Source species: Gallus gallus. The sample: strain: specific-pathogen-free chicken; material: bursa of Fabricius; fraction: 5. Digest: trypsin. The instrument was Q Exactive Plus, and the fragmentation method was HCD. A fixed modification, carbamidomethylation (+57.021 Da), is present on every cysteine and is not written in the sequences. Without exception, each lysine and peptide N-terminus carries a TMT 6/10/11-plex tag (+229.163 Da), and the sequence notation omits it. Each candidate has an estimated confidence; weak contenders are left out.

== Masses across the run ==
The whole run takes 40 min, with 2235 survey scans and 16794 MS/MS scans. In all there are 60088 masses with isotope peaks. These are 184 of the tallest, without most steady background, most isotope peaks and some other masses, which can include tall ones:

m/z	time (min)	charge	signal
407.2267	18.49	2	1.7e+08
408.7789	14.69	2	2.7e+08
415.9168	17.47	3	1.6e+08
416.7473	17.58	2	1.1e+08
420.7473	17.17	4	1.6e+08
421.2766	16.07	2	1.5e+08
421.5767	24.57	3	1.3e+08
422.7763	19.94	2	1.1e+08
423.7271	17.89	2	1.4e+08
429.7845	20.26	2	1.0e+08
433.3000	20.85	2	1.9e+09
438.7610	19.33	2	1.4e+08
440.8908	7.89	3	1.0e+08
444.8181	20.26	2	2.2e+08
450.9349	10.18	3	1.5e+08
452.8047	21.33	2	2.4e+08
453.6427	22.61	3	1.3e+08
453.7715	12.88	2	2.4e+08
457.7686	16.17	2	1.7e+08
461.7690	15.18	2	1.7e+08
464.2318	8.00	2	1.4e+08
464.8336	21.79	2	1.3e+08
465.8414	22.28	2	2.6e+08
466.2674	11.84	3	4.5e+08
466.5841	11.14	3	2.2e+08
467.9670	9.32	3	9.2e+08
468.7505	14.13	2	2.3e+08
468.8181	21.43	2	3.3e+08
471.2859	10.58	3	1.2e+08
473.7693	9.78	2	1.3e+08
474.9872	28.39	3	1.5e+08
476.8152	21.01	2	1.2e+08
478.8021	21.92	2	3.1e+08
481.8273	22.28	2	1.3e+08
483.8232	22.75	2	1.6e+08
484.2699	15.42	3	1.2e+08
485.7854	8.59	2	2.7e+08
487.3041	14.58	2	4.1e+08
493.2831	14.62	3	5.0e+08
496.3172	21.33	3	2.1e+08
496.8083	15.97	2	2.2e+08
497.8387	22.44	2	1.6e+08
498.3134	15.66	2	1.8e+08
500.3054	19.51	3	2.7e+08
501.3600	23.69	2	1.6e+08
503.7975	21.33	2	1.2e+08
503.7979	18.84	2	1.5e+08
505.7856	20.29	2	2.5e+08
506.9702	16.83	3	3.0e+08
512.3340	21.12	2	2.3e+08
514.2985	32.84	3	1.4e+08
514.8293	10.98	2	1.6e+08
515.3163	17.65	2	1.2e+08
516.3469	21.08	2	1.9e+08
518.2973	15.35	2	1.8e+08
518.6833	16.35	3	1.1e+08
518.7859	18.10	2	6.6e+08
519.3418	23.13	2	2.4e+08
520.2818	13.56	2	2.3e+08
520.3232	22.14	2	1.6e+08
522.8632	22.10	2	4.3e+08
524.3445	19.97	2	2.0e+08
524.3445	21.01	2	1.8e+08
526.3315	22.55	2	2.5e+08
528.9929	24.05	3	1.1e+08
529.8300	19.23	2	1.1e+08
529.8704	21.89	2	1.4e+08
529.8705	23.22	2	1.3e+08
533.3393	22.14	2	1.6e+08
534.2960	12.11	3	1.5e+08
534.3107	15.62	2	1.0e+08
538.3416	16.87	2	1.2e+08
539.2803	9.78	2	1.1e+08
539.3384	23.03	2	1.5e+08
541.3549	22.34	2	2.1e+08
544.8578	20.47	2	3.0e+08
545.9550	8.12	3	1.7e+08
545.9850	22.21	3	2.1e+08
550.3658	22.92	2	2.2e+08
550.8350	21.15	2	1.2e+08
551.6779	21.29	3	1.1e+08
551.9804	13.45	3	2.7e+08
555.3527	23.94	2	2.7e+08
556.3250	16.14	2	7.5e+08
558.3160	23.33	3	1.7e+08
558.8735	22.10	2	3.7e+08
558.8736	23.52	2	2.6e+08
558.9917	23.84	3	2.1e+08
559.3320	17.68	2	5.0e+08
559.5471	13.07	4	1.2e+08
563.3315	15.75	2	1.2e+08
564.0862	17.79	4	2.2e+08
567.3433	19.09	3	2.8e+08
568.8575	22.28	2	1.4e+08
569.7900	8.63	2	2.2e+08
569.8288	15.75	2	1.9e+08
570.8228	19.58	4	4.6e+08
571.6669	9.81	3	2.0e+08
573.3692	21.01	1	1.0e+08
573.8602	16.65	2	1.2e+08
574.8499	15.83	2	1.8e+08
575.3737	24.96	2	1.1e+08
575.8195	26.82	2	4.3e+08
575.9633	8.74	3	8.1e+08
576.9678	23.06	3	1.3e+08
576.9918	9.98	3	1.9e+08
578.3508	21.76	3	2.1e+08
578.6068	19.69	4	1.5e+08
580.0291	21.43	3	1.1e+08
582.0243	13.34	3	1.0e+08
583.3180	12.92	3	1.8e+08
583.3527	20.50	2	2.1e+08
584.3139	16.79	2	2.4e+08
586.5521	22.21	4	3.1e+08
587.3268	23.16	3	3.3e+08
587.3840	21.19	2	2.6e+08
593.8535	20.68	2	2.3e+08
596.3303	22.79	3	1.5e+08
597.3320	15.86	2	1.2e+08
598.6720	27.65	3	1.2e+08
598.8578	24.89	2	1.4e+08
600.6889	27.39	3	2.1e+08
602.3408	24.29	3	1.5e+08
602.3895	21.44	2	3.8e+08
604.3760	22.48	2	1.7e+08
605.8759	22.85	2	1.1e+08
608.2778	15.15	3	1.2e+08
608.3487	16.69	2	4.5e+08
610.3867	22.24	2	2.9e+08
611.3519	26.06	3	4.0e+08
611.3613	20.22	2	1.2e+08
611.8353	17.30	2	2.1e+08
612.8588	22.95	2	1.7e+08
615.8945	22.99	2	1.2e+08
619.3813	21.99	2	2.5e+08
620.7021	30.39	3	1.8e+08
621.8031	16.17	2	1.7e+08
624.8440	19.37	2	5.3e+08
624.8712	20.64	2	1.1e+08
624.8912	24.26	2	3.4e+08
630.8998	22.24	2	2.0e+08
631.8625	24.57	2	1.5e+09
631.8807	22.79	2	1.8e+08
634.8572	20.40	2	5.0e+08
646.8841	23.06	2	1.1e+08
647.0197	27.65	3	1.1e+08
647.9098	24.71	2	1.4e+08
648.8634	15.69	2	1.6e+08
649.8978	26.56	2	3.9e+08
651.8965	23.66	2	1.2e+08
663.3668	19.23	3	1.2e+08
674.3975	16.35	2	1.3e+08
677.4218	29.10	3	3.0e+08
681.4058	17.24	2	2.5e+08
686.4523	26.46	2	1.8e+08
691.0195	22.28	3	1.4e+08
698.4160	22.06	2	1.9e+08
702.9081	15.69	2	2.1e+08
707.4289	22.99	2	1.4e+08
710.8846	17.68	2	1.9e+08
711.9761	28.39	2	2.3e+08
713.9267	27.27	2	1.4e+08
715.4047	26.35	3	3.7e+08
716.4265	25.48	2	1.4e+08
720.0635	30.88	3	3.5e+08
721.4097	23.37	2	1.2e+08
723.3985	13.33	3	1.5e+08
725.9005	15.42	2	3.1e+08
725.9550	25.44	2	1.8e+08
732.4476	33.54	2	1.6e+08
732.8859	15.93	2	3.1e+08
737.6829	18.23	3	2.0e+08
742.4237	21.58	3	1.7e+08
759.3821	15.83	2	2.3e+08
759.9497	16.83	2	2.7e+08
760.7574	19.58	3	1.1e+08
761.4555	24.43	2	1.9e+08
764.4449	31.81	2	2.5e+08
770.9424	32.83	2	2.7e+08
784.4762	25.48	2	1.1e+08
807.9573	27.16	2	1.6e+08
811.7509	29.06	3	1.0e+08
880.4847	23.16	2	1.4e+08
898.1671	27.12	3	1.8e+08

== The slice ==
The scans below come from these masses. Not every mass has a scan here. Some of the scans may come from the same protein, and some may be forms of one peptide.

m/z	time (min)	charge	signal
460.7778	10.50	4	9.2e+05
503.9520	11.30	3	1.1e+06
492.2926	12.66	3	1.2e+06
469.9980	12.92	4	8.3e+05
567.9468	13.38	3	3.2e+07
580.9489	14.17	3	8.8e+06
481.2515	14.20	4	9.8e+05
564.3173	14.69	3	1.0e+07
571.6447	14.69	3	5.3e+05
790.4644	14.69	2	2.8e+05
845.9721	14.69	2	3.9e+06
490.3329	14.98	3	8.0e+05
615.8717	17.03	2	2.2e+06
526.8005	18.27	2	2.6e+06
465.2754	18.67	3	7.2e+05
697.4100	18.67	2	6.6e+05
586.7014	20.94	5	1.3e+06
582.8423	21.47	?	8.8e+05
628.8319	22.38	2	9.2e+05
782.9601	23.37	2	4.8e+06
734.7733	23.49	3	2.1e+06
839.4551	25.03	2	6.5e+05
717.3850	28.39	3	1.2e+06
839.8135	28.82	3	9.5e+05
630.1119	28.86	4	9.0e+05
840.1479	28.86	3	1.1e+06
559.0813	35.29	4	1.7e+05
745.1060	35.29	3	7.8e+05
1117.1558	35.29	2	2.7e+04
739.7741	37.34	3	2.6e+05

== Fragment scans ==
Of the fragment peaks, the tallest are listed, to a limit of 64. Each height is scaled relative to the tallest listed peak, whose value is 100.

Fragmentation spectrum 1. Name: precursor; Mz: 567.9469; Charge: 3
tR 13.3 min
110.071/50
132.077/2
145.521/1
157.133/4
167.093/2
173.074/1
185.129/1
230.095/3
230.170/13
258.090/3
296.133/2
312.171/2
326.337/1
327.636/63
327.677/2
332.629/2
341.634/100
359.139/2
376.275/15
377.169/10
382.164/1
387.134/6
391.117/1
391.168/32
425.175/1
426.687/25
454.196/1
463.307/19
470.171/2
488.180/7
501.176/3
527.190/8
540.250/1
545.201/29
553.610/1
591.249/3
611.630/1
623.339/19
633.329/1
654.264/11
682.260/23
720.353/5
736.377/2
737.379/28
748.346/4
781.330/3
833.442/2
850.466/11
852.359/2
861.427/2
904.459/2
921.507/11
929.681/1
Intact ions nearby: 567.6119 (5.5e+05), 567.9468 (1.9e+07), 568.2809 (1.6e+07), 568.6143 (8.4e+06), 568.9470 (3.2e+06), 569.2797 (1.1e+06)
Candidate: CFTVLACSFPDR - moderate, 65%
Annotation: 781.330 [y6], 391.168 [y6++], 852.359 [y7], 426.687 [y7++], 737.379 [b4], 850.466 [b5], 921.507 [b6], 382.164 [y6-H2O++], 230.170 [cleaved tag]

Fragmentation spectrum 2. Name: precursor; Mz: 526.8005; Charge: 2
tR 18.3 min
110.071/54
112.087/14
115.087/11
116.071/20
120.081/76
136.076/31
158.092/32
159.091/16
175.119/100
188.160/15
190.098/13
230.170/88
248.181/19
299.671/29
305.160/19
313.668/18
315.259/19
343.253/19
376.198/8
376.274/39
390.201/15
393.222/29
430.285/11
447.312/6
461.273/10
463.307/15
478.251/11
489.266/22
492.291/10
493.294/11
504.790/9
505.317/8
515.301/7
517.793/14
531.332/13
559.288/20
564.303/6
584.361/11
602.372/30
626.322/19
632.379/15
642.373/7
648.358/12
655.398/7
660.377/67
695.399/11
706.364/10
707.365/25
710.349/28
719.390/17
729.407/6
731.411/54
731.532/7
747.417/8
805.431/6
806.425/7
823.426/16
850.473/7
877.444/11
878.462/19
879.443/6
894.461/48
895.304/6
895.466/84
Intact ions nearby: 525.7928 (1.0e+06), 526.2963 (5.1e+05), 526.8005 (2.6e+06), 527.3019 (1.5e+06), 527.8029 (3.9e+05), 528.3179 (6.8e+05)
Candidate: LSTEAFR - strong, 95%
Annotation: 175.119 [y1], 393.222 [y3], 710.349 [y6], 343.253 [b1], 430.285 [b2], 531.332 [b3], 660.377 [b4], 731.411 [b5], 158.092 [y1-NH3], 305.160 [y2-NH3], 376.198 [y3-NH3], 315.259 [a1], 632.379 [a4], 517.793 [prec-H2O++], 112.087 [imm(R-NH3)], 120.081 [imm(F)], 230.170 [cleaved tag]

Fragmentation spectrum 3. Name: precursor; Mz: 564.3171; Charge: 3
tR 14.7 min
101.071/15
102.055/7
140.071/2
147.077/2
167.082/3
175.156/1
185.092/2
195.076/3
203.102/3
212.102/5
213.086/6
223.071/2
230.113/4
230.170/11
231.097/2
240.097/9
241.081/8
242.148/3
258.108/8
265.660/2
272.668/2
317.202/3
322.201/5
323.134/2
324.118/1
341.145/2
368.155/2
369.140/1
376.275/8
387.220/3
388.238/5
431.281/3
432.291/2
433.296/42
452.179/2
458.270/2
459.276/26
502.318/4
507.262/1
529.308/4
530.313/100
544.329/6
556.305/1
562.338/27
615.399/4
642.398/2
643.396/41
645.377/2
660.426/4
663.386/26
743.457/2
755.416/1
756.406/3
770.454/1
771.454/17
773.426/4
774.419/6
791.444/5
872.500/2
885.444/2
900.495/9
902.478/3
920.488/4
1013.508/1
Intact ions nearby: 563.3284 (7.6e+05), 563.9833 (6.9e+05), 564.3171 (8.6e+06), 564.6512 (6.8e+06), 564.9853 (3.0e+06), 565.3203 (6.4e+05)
Candidate: SAAAIQEQTEGK - very strong, 99%
Annotation: 376.275 [y1], 433.296 [y2], 562.338 [y3], 663.386 [y4], 791.444 [y5], 920.488 [y6], 317.202 [b1], 388.238 [b2], 459.276 [b3], 530.313 [b4], 643.396 [b5], 771.454 [b6], 900.495 [b7], 544.329 [y3-H2O], 272.668 [y3-H2O++], 645.377 [y4-H2O], 774.419 [y5-NH3], 387.220 [y5-H2O++], 902.478 [y6-H2O], 431.281 [a3], 502.318 [a4], 615.399 [a5], 743.457 [a6], 872.500 [a7], 203.102 [internal TE-CO], 212.102 [internal QT-H2O], 213.086 [internal TE-H2O], 230.113 [internal QT], 231.097 [internal TE], 240.097 [internal QE-H2O], 242.148 [internal IQ], 258.108 [internal QE], 101.071 [imm(Q)], 102.055 [imm(E)], 230.170 [cleaved tag]

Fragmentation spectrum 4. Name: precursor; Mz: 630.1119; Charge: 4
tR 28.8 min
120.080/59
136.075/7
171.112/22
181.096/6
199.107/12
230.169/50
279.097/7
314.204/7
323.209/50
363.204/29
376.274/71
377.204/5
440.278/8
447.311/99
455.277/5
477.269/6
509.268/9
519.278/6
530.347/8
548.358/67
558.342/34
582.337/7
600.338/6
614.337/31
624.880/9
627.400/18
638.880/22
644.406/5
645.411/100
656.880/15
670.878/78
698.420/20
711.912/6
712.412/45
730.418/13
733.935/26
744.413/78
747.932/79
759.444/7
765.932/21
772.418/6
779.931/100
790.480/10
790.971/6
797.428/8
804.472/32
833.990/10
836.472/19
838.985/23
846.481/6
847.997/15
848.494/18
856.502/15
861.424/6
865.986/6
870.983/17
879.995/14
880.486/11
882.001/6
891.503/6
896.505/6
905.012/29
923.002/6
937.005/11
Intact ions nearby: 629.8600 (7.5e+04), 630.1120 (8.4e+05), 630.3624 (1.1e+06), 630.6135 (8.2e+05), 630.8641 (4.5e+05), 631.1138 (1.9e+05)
Candidate: M(ox)AAINDRPIIFALSNPTAK - very strong, 99%
Annotation: 376.274 [y1], 447.311 [y2], 548.358 [y3], 645.411 [y4], 323.209 [y4++], 846.481 [y6], 377.204 [b1], 519.278 [b3], 861.424 [b6], 509.268 [b7++], 614.337 [b9++], 670.878 [b10++], 744.413 [b11++], 779.931 [b12++], 836.472 [b13++], 879.995 [b14++], 937.005 [b15++], 530.347 [y3-H2O], 627.400 [y4-H2O], 314.204 [y4-H2O++], 455.277 [b3-CH4SO], 797.428 [b6-CH4SO], 870.983 [b14-H2O++], 171.112 [internal PT-CO], 181.096 [internal PT-H2O], 199.107 [internal PT], 120.080 [imm(F)], 230.169 [cleaved tag]

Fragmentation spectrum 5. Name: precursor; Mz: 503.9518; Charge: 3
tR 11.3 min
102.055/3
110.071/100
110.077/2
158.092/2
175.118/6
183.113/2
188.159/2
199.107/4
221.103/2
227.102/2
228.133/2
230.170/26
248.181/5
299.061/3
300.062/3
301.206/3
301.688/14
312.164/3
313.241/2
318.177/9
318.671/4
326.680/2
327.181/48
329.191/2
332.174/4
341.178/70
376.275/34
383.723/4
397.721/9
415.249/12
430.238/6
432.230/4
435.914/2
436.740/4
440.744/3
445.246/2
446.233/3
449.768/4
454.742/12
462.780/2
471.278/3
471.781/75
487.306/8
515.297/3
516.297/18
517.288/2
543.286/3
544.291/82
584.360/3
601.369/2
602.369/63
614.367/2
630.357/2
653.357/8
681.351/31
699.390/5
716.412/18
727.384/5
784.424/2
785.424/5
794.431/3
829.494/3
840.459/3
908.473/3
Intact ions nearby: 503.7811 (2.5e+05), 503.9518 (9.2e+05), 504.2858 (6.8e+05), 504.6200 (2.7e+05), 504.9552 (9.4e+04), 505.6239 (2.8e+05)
Candidate: ANEHLNPEK - very strong, 99%
Annotation: 376.275 [y1], 602.369 [y3], 301.688 [y3++], 716.412 [y4], 829.494 [y5], 301.206 [b1], 415.249 [b2], 544.291 [b3], 681.351 [b4], 341.178 [b4++], 794.431 [b5], 397.721 [b5++], 908.473 [b6], 454.742 [b6++], 487.306 [y2-H2O], 584.360 [y3-H2O], 699.390 [y4-NH3], 332.174 [b4-H2O++], 446.233 [b6-NH3++], 516.297 [a3], 653.357 [a4], 199.107 [internal PE-CO], 227.102 [internal PE], 228.133 [internal LN], 102.055 [imm(E)], 110.071 [imm(H)], 230.170 [cleaved tag]

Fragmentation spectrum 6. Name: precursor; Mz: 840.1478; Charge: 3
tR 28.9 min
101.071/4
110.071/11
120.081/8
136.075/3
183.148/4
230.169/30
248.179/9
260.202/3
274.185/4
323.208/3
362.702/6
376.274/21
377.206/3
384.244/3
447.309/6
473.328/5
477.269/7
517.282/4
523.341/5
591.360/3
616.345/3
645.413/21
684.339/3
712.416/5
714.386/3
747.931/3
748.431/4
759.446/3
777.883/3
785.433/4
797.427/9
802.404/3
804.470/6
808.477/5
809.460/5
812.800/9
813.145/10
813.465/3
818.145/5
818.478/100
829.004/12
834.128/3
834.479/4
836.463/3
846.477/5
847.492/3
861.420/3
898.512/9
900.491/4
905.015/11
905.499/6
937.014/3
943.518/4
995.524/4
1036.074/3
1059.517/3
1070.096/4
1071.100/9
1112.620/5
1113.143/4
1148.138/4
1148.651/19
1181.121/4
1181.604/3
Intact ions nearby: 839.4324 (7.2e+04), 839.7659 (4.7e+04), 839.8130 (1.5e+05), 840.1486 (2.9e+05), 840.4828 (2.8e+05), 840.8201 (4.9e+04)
Candidate: M(ox)AAINDRPIIFALSNPTAK via the M+1 peak - moderate, 70%
Annotation: 376.274 [y1], 447.309 [y2], 645.413 [y4], 323.208 [y4++], 759.446 [y5], 846.477 [y6], 829.004 [y13++], 943.518 [y15++], 1071.100 [y18++], 377.206 [b1], 861.420 [b6], 836.463 [b13++], 937.014 [b15++], 1036.074 [b17++], 384.244 [b2-CH4SO], 797.427 [b6-CH4SO], 818.478 [prec-CH4SO+++], 834.128 [prec-NH3+++], 120.081 [imm(F)], 230.169 [cleaved tag]

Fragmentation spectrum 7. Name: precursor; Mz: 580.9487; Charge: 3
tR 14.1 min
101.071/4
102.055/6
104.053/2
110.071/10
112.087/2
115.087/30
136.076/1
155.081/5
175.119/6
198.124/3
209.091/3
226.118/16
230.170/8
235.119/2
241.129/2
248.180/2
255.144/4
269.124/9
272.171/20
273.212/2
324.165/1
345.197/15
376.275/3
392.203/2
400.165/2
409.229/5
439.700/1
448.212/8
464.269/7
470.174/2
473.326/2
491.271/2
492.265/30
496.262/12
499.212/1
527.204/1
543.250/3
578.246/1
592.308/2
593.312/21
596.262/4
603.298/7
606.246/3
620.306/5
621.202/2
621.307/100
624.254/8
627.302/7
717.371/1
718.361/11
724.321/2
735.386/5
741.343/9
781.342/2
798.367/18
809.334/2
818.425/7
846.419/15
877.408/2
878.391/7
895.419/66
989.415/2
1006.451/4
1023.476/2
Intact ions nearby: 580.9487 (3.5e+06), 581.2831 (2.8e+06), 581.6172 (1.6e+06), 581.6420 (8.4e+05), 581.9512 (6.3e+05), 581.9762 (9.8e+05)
Candidate: no confident match

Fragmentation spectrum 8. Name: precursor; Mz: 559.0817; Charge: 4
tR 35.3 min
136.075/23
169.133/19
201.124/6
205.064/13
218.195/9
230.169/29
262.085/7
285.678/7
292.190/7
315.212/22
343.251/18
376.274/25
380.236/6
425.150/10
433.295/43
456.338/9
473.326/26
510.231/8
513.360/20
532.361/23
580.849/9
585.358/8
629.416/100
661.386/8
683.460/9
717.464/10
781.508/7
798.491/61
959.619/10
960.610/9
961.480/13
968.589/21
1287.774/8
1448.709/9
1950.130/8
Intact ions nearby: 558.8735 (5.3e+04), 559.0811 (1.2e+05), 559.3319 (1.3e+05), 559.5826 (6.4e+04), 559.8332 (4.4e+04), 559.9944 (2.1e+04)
Candidate: ILGLGDLGVYGM(ox)GIPVGK - very strong, 99%
Annotation: 376.274 [y1], 433.295 [y2], 532.361 [y3], 629.416 [y4], 315.212 [y4++], 343.251 [b1], 456.338 [b2], 513.360 [b3], 683.460 [b5], 798.491 [b6], 968.589 [b8], 1287.774 [b11], 205.064 [internal GM(ox)], 262.085 [internal GM(ox)G], 425.150 [internal YGM(ox)G], 136.075 [imm(Y)], 230.169 [cleaved tag]

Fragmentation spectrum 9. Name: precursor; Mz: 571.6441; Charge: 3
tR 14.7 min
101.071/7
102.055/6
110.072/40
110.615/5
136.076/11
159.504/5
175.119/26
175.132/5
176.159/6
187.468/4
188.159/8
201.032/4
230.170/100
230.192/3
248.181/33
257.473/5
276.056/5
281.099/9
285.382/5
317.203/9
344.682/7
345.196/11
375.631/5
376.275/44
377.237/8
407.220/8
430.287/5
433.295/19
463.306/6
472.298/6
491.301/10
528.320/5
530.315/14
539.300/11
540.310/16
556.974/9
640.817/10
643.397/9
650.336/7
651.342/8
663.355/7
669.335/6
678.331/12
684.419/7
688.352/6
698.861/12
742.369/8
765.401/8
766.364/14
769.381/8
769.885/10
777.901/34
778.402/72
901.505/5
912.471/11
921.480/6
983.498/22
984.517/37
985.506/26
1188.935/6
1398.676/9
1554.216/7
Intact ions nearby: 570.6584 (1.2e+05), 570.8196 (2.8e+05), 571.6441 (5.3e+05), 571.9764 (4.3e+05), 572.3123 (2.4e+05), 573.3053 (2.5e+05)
Candidate: SAAAIQEQTEGK and a sodium ion in place of a proton (+21.982 Da), position not fixed by the fragments - weak, 40%
Annotation: 376.275 [y1], 433.295 [y2], 407.220 [y5++], 663.355 [y10++], 698.861 [y11++], 317.203 [b1], 530.315 [b4], 643.397 [b5], 101.071 [imm(Q)], 102.055 [imm(E)], 230.170 [cleaved tag]

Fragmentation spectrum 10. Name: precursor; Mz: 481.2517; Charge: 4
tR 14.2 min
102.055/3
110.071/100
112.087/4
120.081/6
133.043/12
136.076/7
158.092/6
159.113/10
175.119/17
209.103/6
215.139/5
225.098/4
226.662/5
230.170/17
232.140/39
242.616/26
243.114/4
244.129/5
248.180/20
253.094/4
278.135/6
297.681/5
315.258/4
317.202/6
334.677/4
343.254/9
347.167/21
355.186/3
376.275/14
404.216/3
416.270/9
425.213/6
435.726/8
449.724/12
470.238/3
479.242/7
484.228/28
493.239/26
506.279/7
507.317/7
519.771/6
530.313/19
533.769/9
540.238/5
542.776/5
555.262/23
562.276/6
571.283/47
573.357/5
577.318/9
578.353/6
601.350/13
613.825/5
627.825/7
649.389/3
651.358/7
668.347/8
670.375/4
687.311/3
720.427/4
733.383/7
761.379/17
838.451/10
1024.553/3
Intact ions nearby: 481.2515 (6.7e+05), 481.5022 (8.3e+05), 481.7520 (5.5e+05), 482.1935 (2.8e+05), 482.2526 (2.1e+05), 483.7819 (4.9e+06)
Candidate: SVNACHSVGLLAHDGR - very strong, 99%
Annotation: 175.119 [y1], 232.140 [y2], 347.167 [y3], 484.228 [y4], 242.616 [y4++], 555.262 [y5], 278.135 [y5++], 668.347 [y6], 334.677 [y6++], 838.451 [y8], 1024.553 [y10], 317.202 [b1], 416.270 [b2], 530.313 [b3], 601.350 [b4], 761.379 [b5], 449.724 [b6++], 493.239 [b7++], 542.776 [b8++], 571.283 [b9++], 627.825 [b10++], 158.092 [y1-NH3], 533.769 [b8-H2O++], 562.276 [b9-H2O++], 573.357 [a4], 733.383 [a5], 209.103 [internal AH], 225.098 [internal HS], 244.129 [internal SVG], 253.094 [internal HD], 110.071 [imm(H)], 112.087 [imm(R-NH3)], 133.043 [imm(C(cam))], 230.170 [cleaved tag]

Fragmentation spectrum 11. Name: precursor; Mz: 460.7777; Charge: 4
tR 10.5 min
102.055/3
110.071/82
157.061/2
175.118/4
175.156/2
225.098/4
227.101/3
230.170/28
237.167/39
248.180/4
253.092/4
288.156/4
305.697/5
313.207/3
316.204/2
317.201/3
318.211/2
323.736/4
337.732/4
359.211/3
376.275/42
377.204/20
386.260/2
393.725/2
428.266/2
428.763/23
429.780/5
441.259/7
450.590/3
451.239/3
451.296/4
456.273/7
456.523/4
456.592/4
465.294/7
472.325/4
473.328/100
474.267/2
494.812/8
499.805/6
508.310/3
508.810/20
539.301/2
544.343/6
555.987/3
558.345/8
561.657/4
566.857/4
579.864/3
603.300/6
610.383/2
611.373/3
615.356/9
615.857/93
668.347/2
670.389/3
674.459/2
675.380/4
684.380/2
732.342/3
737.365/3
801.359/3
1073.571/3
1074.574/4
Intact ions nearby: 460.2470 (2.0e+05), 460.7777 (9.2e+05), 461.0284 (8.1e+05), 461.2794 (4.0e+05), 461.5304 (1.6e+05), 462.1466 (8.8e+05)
Candidate: SKPSASVDHPK - very strong, 99%
Annotation: 376.275 [y1], 473.328 [y2], 237.167 [y2++], 610.383 [y3], 305.697 [y3++], 317.201 [b1], 674.459 [b2], 337.732 [b2++], 386.260 [b3++], 429.780 [b4++], 465.294 [b5++], 508.810 [b6++], 558.345 [b7++], 615.857 [b8++], 684.380 [b9++], 456.592 [b9+++], 499.805 [b6-H2O++], 675.380 [b9-H2O++], 456.273 [prec-H2O++++], 456.523 [prec-NH3++++], 225.098 [internal DH-CO], 253.092 [internal DH], 110.071 [imm(H)], 230.170 [cleaved tag]

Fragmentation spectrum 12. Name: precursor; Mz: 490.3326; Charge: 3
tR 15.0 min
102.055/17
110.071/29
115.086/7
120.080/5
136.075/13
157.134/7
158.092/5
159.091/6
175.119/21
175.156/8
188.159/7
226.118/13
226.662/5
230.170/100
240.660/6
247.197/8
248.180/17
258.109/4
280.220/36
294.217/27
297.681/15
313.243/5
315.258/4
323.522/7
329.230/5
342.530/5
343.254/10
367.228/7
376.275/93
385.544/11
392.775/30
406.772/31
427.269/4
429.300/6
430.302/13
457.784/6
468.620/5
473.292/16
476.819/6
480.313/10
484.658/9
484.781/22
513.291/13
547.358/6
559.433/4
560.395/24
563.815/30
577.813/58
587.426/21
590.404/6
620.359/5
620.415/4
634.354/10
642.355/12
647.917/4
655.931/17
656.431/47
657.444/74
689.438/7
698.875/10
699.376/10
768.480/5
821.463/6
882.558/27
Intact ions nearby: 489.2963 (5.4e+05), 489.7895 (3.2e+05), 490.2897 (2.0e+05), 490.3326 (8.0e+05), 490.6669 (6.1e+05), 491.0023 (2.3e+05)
Candidate: KPQPALK - strong, 95%
Annotation: 376.275 [y1], 560.395 [y3], 657.444 [y4], 329.230 [y4++], 882.558 [y6], 587.426 [b1], 294.217 [b1++], 406.772 [b3++], 547.358 [b6++], 768.480 [y5-NH3], 559.433 [a1], 484.658 [prec-NH3+++], 230.170 [cleaved tag]

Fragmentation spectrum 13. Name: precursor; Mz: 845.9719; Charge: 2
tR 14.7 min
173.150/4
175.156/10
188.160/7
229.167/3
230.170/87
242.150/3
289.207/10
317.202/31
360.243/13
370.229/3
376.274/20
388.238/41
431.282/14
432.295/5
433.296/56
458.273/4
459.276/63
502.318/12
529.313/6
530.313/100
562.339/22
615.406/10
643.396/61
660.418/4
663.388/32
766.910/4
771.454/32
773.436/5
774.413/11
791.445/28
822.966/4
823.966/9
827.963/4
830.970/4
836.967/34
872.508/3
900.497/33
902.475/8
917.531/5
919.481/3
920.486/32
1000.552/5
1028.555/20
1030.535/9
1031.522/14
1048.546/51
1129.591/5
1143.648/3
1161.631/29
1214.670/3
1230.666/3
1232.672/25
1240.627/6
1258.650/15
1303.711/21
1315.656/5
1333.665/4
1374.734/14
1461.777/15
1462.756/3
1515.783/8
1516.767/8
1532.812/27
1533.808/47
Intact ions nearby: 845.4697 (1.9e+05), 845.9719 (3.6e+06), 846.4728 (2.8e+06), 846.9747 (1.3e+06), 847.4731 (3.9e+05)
The same neutral mass as scan 3, in a different charge state and at about the same time. Shared peaks include that scan's b6, b7, y1, y2, y3, y4, y5 and y6.
Candidate: SAAAIQEQTEGK - very strong, 99%
Annotation: 376.274 [y1], 433.296 [y2], 562.339 [y3], 663.388 [y4], 791.445 [y5], 920.486 [y6], 1048.546 [y7], 1161.631 [y8], 1232.672 [y9], 1303.711 [y10], 1374.734 [y11], 317.202 [b1], 388.238 [b2], 459.276 [b3], 530.313 [b4], 643.396 [b5], 771.454 [b6], 900.497 [b7], 1028.555 [b8], 1258.650 [b10], 1315.656 [b11], 773.436 [y5-H2O], 774.413 [y5-NH3], 902.475 [y6-H2O], 1030.535 [y7-H2O], 1031.522 [y7-NH3], 370.229 [b2-H2O], 1240.627 [b10-H2O], 289.207 [a1], 360.243 [a2], 431.282 [a3], 502.318 [a4], 615.406 [a5], 872.508 [a7], 836.967 [prec-H2O++], 242.150 [internal IQ], 230.170 [cleaved tag]

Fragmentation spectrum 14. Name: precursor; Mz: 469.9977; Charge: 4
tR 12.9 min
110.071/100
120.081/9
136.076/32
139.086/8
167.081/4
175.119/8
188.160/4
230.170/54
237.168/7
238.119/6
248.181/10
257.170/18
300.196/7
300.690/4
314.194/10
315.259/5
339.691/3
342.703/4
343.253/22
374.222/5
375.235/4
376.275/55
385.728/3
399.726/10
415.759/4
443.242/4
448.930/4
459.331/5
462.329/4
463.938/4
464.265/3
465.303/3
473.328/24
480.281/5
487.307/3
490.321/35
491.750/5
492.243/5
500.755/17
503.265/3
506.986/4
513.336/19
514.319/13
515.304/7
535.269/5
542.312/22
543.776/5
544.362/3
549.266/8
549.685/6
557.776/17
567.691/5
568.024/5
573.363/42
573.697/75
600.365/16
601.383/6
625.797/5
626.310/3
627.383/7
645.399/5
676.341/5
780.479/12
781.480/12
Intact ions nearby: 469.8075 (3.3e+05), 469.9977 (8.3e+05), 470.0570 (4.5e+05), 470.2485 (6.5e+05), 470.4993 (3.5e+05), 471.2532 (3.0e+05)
Candidate: IFHGNSDNYSHK - very strong, 99%
Annotation: 376.275 [y1], 513.336 [y2], 257.170 [y2++], 600.365 [y3], 300.690 [y3++], 625.797 [y9++], 343.253 [b1], 490.321 [b2], 627.383 [b3], 314.194 [b3++], 342.703 [b4++], 399.726 [b5++], 443.242 [b6++], 500.755 [b7++], 557.776 [b8++], 491.750 [b7-H2O++], 492.243 [b7-NH3++], 549.266 [b8-NH3++], 315.259 [a1], 462.329 [a2], 110.071 [imm(H)], 120.081 [imm(F)], 136.076 [imm(Y)], 230.170 [cleaved tag]

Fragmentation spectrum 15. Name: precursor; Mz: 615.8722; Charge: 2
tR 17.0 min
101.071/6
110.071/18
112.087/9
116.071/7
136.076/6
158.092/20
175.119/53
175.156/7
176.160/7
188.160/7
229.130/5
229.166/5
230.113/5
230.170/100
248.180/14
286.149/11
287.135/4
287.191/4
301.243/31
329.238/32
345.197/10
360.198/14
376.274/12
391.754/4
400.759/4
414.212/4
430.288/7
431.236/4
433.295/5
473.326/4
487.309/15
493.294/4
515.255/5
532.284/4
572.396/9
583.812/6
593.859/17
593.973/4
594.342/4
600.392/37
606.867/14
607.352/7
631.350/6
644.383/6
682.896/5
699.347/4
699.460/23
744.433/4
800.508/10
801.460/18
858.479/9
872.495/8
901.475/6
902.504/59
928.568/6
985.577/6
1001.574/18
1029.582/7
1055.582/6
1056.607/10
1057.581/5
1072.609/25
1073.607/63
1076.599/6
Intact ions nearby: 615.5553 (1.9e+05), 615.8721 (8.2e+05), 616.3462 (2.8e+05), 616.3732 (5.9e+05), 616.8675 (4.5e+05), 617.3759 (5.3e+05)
Candidate: VTGIVTQGAR - very strong, 99%
Annotation: 175.119 [y1], 431.236 [y4], 532.284 [y5], 631.350 [y6], 744.433 [y7], 801.460 [y8], 902.504 [y9], 329.238 [b1], 430.288 [b2], 487.309 [b3], 600.392 [b4], 699.460 [b5], 800.508 [b6], 928.568 [b7], 985.577 [b8], 158.092 [y1-NH3], 229.130 [y2-NH3], 286.149 [y3-NH3], 414.212 [y4-NH3], 515.255 [y5-NH3], 301.243 [a1], 572.396 [a4], 606.867 [prec-H2O++], 607.352 [prec-NH3++], 230.113 [internal TQ], 287.135 [internal TQG], 101.071 [imm(Q)], 112.087 [imm(R-NH3)], 230.170 [cleaved tag]

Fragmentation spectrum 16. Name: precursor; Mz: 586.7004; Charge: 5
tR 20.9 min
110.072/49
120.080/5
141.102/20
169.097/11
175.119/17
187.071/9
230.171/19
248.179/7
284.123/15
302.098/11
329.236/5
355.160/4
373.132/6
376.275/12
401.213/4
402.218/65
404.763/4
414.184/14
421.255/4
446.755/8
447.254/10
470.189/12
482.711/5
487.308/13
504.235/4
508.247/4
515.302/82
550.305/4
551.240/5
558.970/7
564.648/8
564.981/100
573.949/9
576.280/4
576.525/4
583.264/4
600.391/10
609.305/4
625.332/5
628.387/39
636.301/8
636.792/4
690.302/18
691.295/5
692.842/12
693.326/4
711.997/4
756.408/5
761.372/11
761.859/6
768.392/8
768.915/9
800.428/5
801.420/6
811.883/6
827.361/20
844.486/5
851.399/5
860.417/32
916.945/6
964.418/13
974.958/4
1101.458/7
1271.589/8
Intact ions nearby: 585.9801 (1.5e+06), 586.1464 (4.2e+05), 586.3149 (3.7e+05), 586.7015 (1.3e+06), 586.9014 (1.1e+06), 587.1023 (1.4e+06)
Candidate: GDLIPADADLPTHLGLHHHGEEAER - very strong, 99%
Annotation: 175.119 [y1], 504.235 [y4], 690.302 [y6], 827.361 [y7], 414.184 [y7++], 964.418 [y8], 482.711 [y8++], 551.240 [y9++], 1271.589 [y11], 636.301 [y11++], 692.842 [y12++], 761.372 [y13++], 811.883 [y14++], 860.417 [y15++], 573.949 [y15+++], 916.945 [y16++], 711.997 [y19+++], 402.218 [b2], 515.302 [b3], 628.387 [b4], 851.399 [y15-H2O++], 487.308 [a3], 600.391 [a4], 141.102 [internal PA-CO], 169.097 [internal PA], 187.071 [internal AD], 284.123 [internal PAD], 302.098 [internal DAD], 355.160 [internal PADA], 373.132 [internal ADAD], 421.255 [internal HLGL], 470.189 [internal PADAD], 110.072 [imm(H)], 230.171 [cleaved tag]

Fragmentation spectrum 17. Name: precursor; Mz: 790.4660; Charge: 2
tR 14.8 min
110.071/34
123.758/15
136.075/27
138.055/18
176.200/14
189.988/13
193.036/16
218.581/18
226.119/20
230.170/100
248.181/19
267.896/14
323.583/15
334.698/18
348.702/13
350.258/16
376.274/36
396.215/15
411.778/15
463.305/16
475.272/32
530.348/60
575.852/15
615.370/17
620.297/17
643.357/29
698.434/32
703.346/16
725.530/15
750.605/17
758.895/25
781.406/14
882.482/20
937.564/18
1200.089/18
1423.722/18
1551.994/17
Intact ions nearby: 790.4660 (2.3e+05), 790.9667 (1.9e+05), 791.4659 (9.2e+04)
Candidate: GSTPAPAAPAPGK - strong, 90%
Annotation: 376.274 [y1], 530.348 [y3], 698.434 [y5], 937.564 [y8], 475.272 [b3], 643.357 [b5], 882.482 [b8], 226.119 [internal APG], 230.170 [cleaved tag]

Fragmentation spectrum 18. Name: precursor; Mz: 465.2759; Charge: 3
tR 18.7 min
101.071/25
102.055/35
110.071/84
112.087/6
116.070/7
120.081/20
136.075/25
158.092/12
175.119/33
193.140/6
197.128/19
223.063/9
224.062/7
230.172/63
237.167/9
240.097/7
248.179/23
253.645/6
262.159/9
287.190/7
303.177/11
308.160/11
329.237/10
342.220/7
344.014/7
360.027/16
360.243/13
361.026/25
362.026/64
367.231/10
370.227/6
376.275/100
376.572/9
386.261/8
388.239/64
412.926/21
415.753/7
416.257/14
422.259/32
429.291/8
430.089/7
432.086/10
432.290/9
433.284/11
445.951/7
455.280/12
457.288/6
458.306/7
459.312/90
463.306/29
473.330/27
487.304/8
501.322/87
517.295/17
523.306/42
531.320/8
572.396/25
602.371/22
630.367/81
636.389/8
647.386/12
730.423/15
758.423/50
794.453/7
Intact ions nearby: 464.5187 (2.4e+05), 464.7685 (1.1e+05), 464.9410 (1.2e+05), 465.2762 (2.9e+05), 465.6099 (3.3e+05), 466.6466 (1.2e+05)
Candidate: GTLEQIM(ox)K - very strong, 99%
Annotation: 376.275 [y1], 523.306 [y2], 262.159 [y2++], 636.389 [y3], 287.190 [b1], 388.239 [b2], 501.322 [b3], 630.367 [b4], 758.423 [b5], 459.312 [y2-CH4SO], 253.645 [y2-NH3++], 572.396 [y3-CH4SO], 370.227 [b2-H2O], 360.243 [a2], 473.330 [a3], 602.371 [a4], 730.423 [a5], 101.071 [imm(Q)], 102.055 [imm(E)], 230.172 [cleaved tag]

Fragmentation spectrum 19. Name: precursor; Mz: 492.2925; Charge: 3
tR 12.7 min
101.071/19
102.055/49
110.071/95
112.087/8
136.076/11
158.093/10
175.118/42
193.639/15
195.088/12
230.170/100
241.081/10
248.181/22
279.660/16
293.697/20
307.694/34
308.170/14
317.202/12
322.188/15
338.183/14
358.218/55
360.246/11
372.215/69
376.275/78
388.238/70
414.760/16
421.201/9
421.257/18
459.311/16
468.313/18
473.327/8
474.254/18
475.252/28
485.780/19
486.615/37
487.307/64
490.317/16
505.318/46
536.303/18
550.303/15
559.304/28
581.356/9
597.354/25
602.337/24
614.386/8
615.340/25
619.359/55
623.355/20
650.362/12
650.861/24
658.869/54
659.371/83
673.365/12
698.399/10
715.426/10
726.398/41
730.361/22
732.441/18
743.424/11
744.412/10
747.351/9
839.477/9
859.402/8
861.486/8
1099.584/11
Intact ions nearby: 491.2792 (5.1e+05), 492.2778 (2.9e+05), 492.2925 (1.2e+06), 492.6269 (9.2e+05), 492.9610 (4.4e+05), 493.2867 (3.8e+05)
Candidate: RVEELNEK - very strong, 99%
Annotation: 376.275 [y1], 505.318 [y2], 619.359 [y3], 732.441 [y4], 861.486 [y5], 193.639 [b1++], 614.386 [b3], 307.694 [b3++], 743.424 [b4], 372.215 [b4++], 485.780 [b6++], 1099.584 [b7], 550.303 [b7++], 487.307 [y2-H2O], 602.337 [y3-NH3], 468.313 [b2-NH3], 597.354 [b3-NH3], 726.398 [b4-NH3], 839.477 [b5-NH3], 715.426 [a4], 486.615 [prec-NH3+++], 102.055 [imm(E)], 112.087 [imm(R-NH3)], 230.170 [cleaved tag]

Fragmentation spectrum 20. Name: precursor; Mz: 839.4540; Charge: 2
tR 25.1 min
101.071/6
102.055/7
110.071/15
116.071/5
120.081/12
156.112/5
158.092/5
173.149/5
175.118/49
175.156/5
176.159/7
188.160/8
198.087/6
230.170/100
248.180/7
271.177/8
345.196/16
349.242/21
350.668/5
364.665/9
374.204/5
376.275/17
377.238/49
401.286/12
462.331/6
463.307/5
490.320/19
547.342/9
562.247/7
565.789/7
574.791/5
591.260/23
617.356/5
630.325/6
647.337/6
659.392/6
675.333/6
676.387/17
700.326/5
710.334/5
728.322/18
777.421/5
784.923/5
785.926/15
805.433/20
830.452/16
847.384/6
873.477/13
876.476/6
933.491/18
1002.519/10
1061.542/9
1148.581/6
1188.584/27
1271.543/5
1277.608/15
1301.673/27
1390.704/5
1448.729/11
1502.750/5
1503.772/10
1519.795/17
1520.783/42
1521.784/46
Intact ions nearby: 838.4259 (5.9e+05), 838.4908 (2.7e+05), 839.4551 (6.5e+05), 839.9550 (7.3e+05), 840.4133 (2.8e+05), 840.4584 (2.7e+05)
Candidate: FLGEEQQSELIR - very strong, 99%
Annotation: 175.118 [y1], 401.286 [y3], 617.356 [y5], 873.477 [y7], 1002.519 [y8], 1188.584 [y10], 1301.673 [y11], 377.238 [b1], 490.320 [b2], 547.342 [b3], 676.387 [b4], 805.433 [b5], 933.491 [b6], 1061.542 [b7], 1148.581 [b8], 1277.608 [b9], 1390.704 [b10], 1503.772 [b11], 158.092 [y1-NH3], 271.177 [y2-NH3], 349.242 [a1], 462.331 [a2], 830.452 [prec-H2O++], 101.071 [imm(Q)], 102.055 [imm(E)], 120.081 [imm(F)], 230.170 [cleaved tag]

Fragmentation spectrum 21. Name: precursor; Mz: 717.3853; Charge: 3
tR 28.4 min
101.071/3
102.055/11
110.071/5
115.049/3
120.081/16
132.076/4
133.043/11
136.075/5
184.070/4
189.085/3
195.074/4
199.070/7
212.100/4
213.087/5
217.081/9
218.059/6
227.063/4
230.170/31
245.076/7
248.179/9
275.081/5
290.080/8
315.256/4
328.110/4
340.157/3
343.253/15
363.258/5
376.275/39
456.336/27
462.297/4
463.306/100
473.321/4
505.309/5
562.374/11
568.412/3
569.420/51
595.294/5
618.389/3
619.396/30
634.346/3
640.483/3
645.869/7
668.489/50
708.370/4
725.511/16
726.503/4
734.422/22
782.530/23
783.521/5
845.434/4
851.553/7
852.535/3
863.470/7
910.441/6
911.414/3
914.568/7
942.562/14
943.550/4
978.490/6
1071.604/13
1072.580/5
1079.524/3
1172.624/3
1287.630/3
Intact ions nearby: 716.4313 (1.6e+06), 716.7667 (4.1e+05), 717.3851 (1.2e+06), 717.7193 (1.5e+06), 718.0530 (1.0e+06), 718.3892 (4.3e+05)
Candidate: LLLVGGCETDEDGVSK - very strong, 99%
Annotation: 376.275 [y1], 463.306 [y2], 562.374 [y3], 619.396 [y4], 734.422 [y5], 863.470 [y6], 978.490 [y7], 343.253 [b1], 456.336 [b2], 569.420 [b3], 668.489 [b4], 725.511 [b5], 782.530 [b6], 942.562 [b7], 1071.604 [b8], 315.256 [a1], 914.568 [a7], 115.049 [internal GG], 189.085 [internal TD-CO], 199.070 [internal TD-H2O], 217.081 [internal TD], 218.059 [internal GC], 245.076 [internal DE], 275.081 [internal GGC], 290.080 [internal CE], 102.055 [imm(E)], 133.043 [imm(C(cam))], 230.170 [cleaved tag]

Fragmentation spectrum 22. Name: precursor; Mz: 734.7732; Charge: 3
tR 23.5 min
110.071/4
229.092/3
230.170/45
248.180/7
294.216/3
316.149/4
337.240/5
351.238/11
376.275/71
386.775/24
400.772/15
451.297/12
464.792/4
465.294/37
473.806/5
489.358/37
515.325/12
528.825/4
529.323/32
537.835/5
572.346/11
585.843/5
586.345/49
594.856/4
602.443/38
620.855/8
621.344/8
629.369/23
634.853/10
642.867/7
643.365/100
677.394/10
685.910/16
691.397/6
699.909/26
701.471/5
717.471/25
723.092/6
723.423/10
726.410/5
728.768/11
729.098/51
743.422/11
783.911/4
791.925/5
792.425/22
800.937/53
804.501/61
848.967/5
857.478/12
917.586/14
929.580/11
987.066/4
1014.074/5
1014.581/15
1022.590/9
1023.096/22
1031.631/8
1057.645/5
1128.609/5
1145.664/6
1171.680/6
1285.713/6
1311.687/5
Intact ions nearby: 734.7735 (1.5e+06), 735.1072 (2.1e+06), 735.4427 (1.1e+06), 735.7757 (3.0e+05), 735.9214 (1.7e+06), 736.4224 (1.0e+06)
Candidate: KNVEQNNLSDLIK - very strong, 99%
Annotation: 376.275 [y1], 489.358 [y2], 602.443 [y3], 717.471 [y4], 804.501 [y5], 917.586 [y6], 1031.631 [y7], 1145.664 [y8], 294.216 [b1++], 701.471 [b2], 351.238 [b2++], 400.772 [b3++], 929.580 [b4], 465.294 [b4++], 1057.645 [b5], 529.323 [b5++], 1171.680 [b6], 586.345 [b6++], 1285.713 [b7], 643.365 [b7++], 699.909 [b8++], 743.422 [b9++], 800.937 [b10++], 857.478 [b11++], 634.853 [b7-NH3++], 691.397 [b8-NH3++], 791.925 [b10-H2O++], 792.425 [b10-NH3++], 848.967 [b11-NH3++], 728.768 [prec-H2O+++], 729.098 [prec-NH3+++], 229.092 [internal NN], 316.149 [internal LSD], 230.170 [cleaved tag]

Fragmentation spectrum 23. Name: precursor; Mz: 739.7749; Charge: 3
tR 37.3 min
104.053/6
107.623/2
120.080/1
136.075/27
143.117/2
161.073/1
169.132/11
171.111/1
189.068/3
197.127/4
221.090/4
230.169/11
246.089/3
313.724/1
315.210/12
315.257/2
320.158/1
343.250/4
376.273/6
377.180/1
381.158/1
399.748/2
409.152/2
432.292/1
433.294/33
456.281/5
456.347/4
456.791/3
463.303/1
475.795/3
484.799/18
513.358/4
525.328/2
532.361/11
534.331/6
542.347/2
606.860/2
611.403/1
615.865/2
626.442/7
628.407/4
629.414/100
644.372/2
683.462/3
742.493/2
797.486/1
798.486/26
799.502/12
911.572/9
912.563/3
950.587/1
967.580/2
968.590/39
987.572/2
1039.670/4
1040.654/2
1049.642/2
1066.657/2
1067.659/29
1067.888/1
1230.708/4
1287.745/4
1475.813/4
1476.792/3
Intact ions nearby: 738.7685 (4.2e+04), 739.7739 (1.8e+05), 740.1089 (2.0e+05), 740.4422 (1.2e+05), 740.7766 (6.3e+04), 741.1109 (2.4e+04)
Relative to scan 8, the neutral mass is about 15.99 Da lighter. The peaks in common include that scan's b6, b8, b11, y1, y2, y3, y4 and y4++.
Candidate: ILGLGDLGVYGMGIPVGK - very strong, 99%
Annotation: 376.273 [y1], 433.294 [y2], 532.361 [y3], 629.414 [y4], 315.210 [y4++], 742.493 [y5], 987.572 [y8], 343.250 [b1], 513.358 [b3], 626.442 [b4], 683.462 [b5], 798.486 [b6], 911.572 [b7], 968.590 [b8], 1067.659 [b9], 1230.708 [b10], 1287.745 [b11], 1475.813 [b13], 611.403 [y4-H2O], 950.587 [b8-H2O], 1049.642 [b9-H2O], 315.257 [a1], 1039.670 [a9], 143.117 [internal LG-CO], 161.073 [internal GM-CO], 169.132 [internal PV-CO], 171.111 [internal LG], 189.068 [internal GM], 197.127 [internal PV], 221.090 [internal YG], 246.089 [internal GMG], 320.158 [internal GVY], 377.180 [internal GVYG], 409.152 [internal YGMG], 104.053 [imm(M)], 136.075 [imm(Y)], 230.169 [cleaved tag]

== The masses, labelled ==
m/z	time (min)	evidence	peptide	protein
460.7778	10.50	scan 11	SKPSASVDHPK	JMJD1C
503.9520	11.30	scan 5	ANEHLNPEK	JMJD1C
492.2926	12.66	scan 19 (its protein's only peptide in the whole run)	RVEELNEK	CEP152 (rests on one peptide)
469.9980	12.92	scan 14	IFHGNSDNYSHK	MFGE8
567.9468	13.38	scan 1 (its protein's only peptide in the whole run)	CFTVLACSFPDR (uncertain)	Maestro heat like repeat family member 1 (A0A8V0YAY2), if the peptide is right (rests on one peptide)
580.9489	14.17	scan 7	not assigned	-
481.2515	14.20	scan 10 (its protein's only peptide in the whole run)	SVNACHSVGLLAHDGR	COA7 (rests on one peptide)
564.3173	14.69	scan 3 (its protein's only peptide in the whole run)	SAAAIQEQTEGK	GNL3 (rests on one peptide)
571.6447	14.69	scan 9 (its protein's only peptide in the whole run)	SAAAIQEQTEGK and a sodium ion in place of a proton (+21.982 Da), position not fixed by the fragments (only a guess)	GNL3, if the peptide is right (rests on one peptide)
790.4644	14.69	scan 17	GSTPAPAAPAPGK	JMJD1C
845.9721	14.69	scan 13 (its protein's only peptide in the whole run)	SAAAIQEQTEGK	GNL3 (rests on one peptide)
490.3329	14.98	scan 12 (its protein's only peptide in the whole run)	KPQPALK	NOP2 (rests on one peptide)
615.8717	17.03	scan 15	VTGIVTQGAR	MFGE8
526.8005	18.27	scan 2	LSTEAFR	RPAP1
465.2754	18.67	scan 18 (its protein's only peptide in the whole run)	GTLEQIM(ox)K	MARK3 (rests on one peptide)
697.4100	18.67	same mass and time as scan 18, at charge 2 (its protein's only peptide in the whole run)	GTLEQIM(ox)K	MARK3 (rests on one peptide)
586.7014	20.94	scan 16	GDLIPADADLPTHLGLHHHGEEAER	RPAP1
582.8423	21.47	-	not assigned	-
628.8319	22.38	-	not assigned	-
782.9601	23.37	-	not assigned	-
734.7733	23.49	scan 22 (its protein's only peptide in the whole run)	KNVEQNNLSDLIK	METTL16 (rests on one peptide)
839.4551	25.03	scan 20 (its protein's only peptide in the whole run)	FLGEEQQSELIR	DARS2 (rests on one peptide)
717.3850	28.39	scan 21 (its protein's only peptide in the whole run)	LLLVGGCETDEDGVSK	NBAS (rests on one peptide)
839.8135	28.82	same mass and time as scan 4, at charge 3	M(ox)AAINDRPIIFALSNPTAK	Malic enzyme (A0A8V0YCT5)
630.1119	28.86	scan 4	M(ox)AAINDRPIIFALSNPTAK	Malic enzyme (A0A8V0YCT5)
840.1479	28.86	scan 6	M(ox)AAINDRPIIFALSNPTAK via the M+1 peak (uncertain)	Malic enzyme (A0A8V0YCT5), if the peptide is right
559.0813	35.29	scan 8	ILGLGDLGVYGM(ox)GIPVGK	Malic enzyme (A0A8V0YCT5)
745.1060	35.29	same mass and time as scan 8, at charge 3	ILGLGDLGVYGM(ox)GIPVGK	Malic enzyme (A0A8V0YCT5)
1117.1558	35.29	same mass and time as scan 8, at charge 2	ILGLGDLGVYGM(ox)GIPVGK	Malic enzyme (A0A8V0YCT5)
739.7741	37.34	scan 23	ILGLGDLGVYGMGIPVGK	Malic enzyme (A0A8V0YCT5)

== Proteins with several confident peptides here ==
- Scans 2 and 16: 2 peptides of RNA polymerase II associated protein 1 (RPAP1, A0A8V0ZBS1). These scans cover residues 381-405 and 694-700 of its 1438 residues.
- Scans 4, 8 and 23: 2 peptides of Malic enzyme (LOC121108229, A0A8V0YCT5). These scans cover residues 160-177 and 432-450 of its 603 residues. Scan 6 may belong here too.
- Scans 5, 11 and 17: 3 peptides of Probable JmjC domain-containing histone demethylation protein 2C (JMJD1C, A0A8V0Y632). These scans cover residues 575-583, 618-628 and 1439-1451 of its 2510 residues.
- Scans 14 and 15: 2 peptides of Milk fat globule EGF and factor V/VIII domain containing (MFGE8, E1C0K5). These scans cover residues 384-393 and 428-439 of its 474 residues.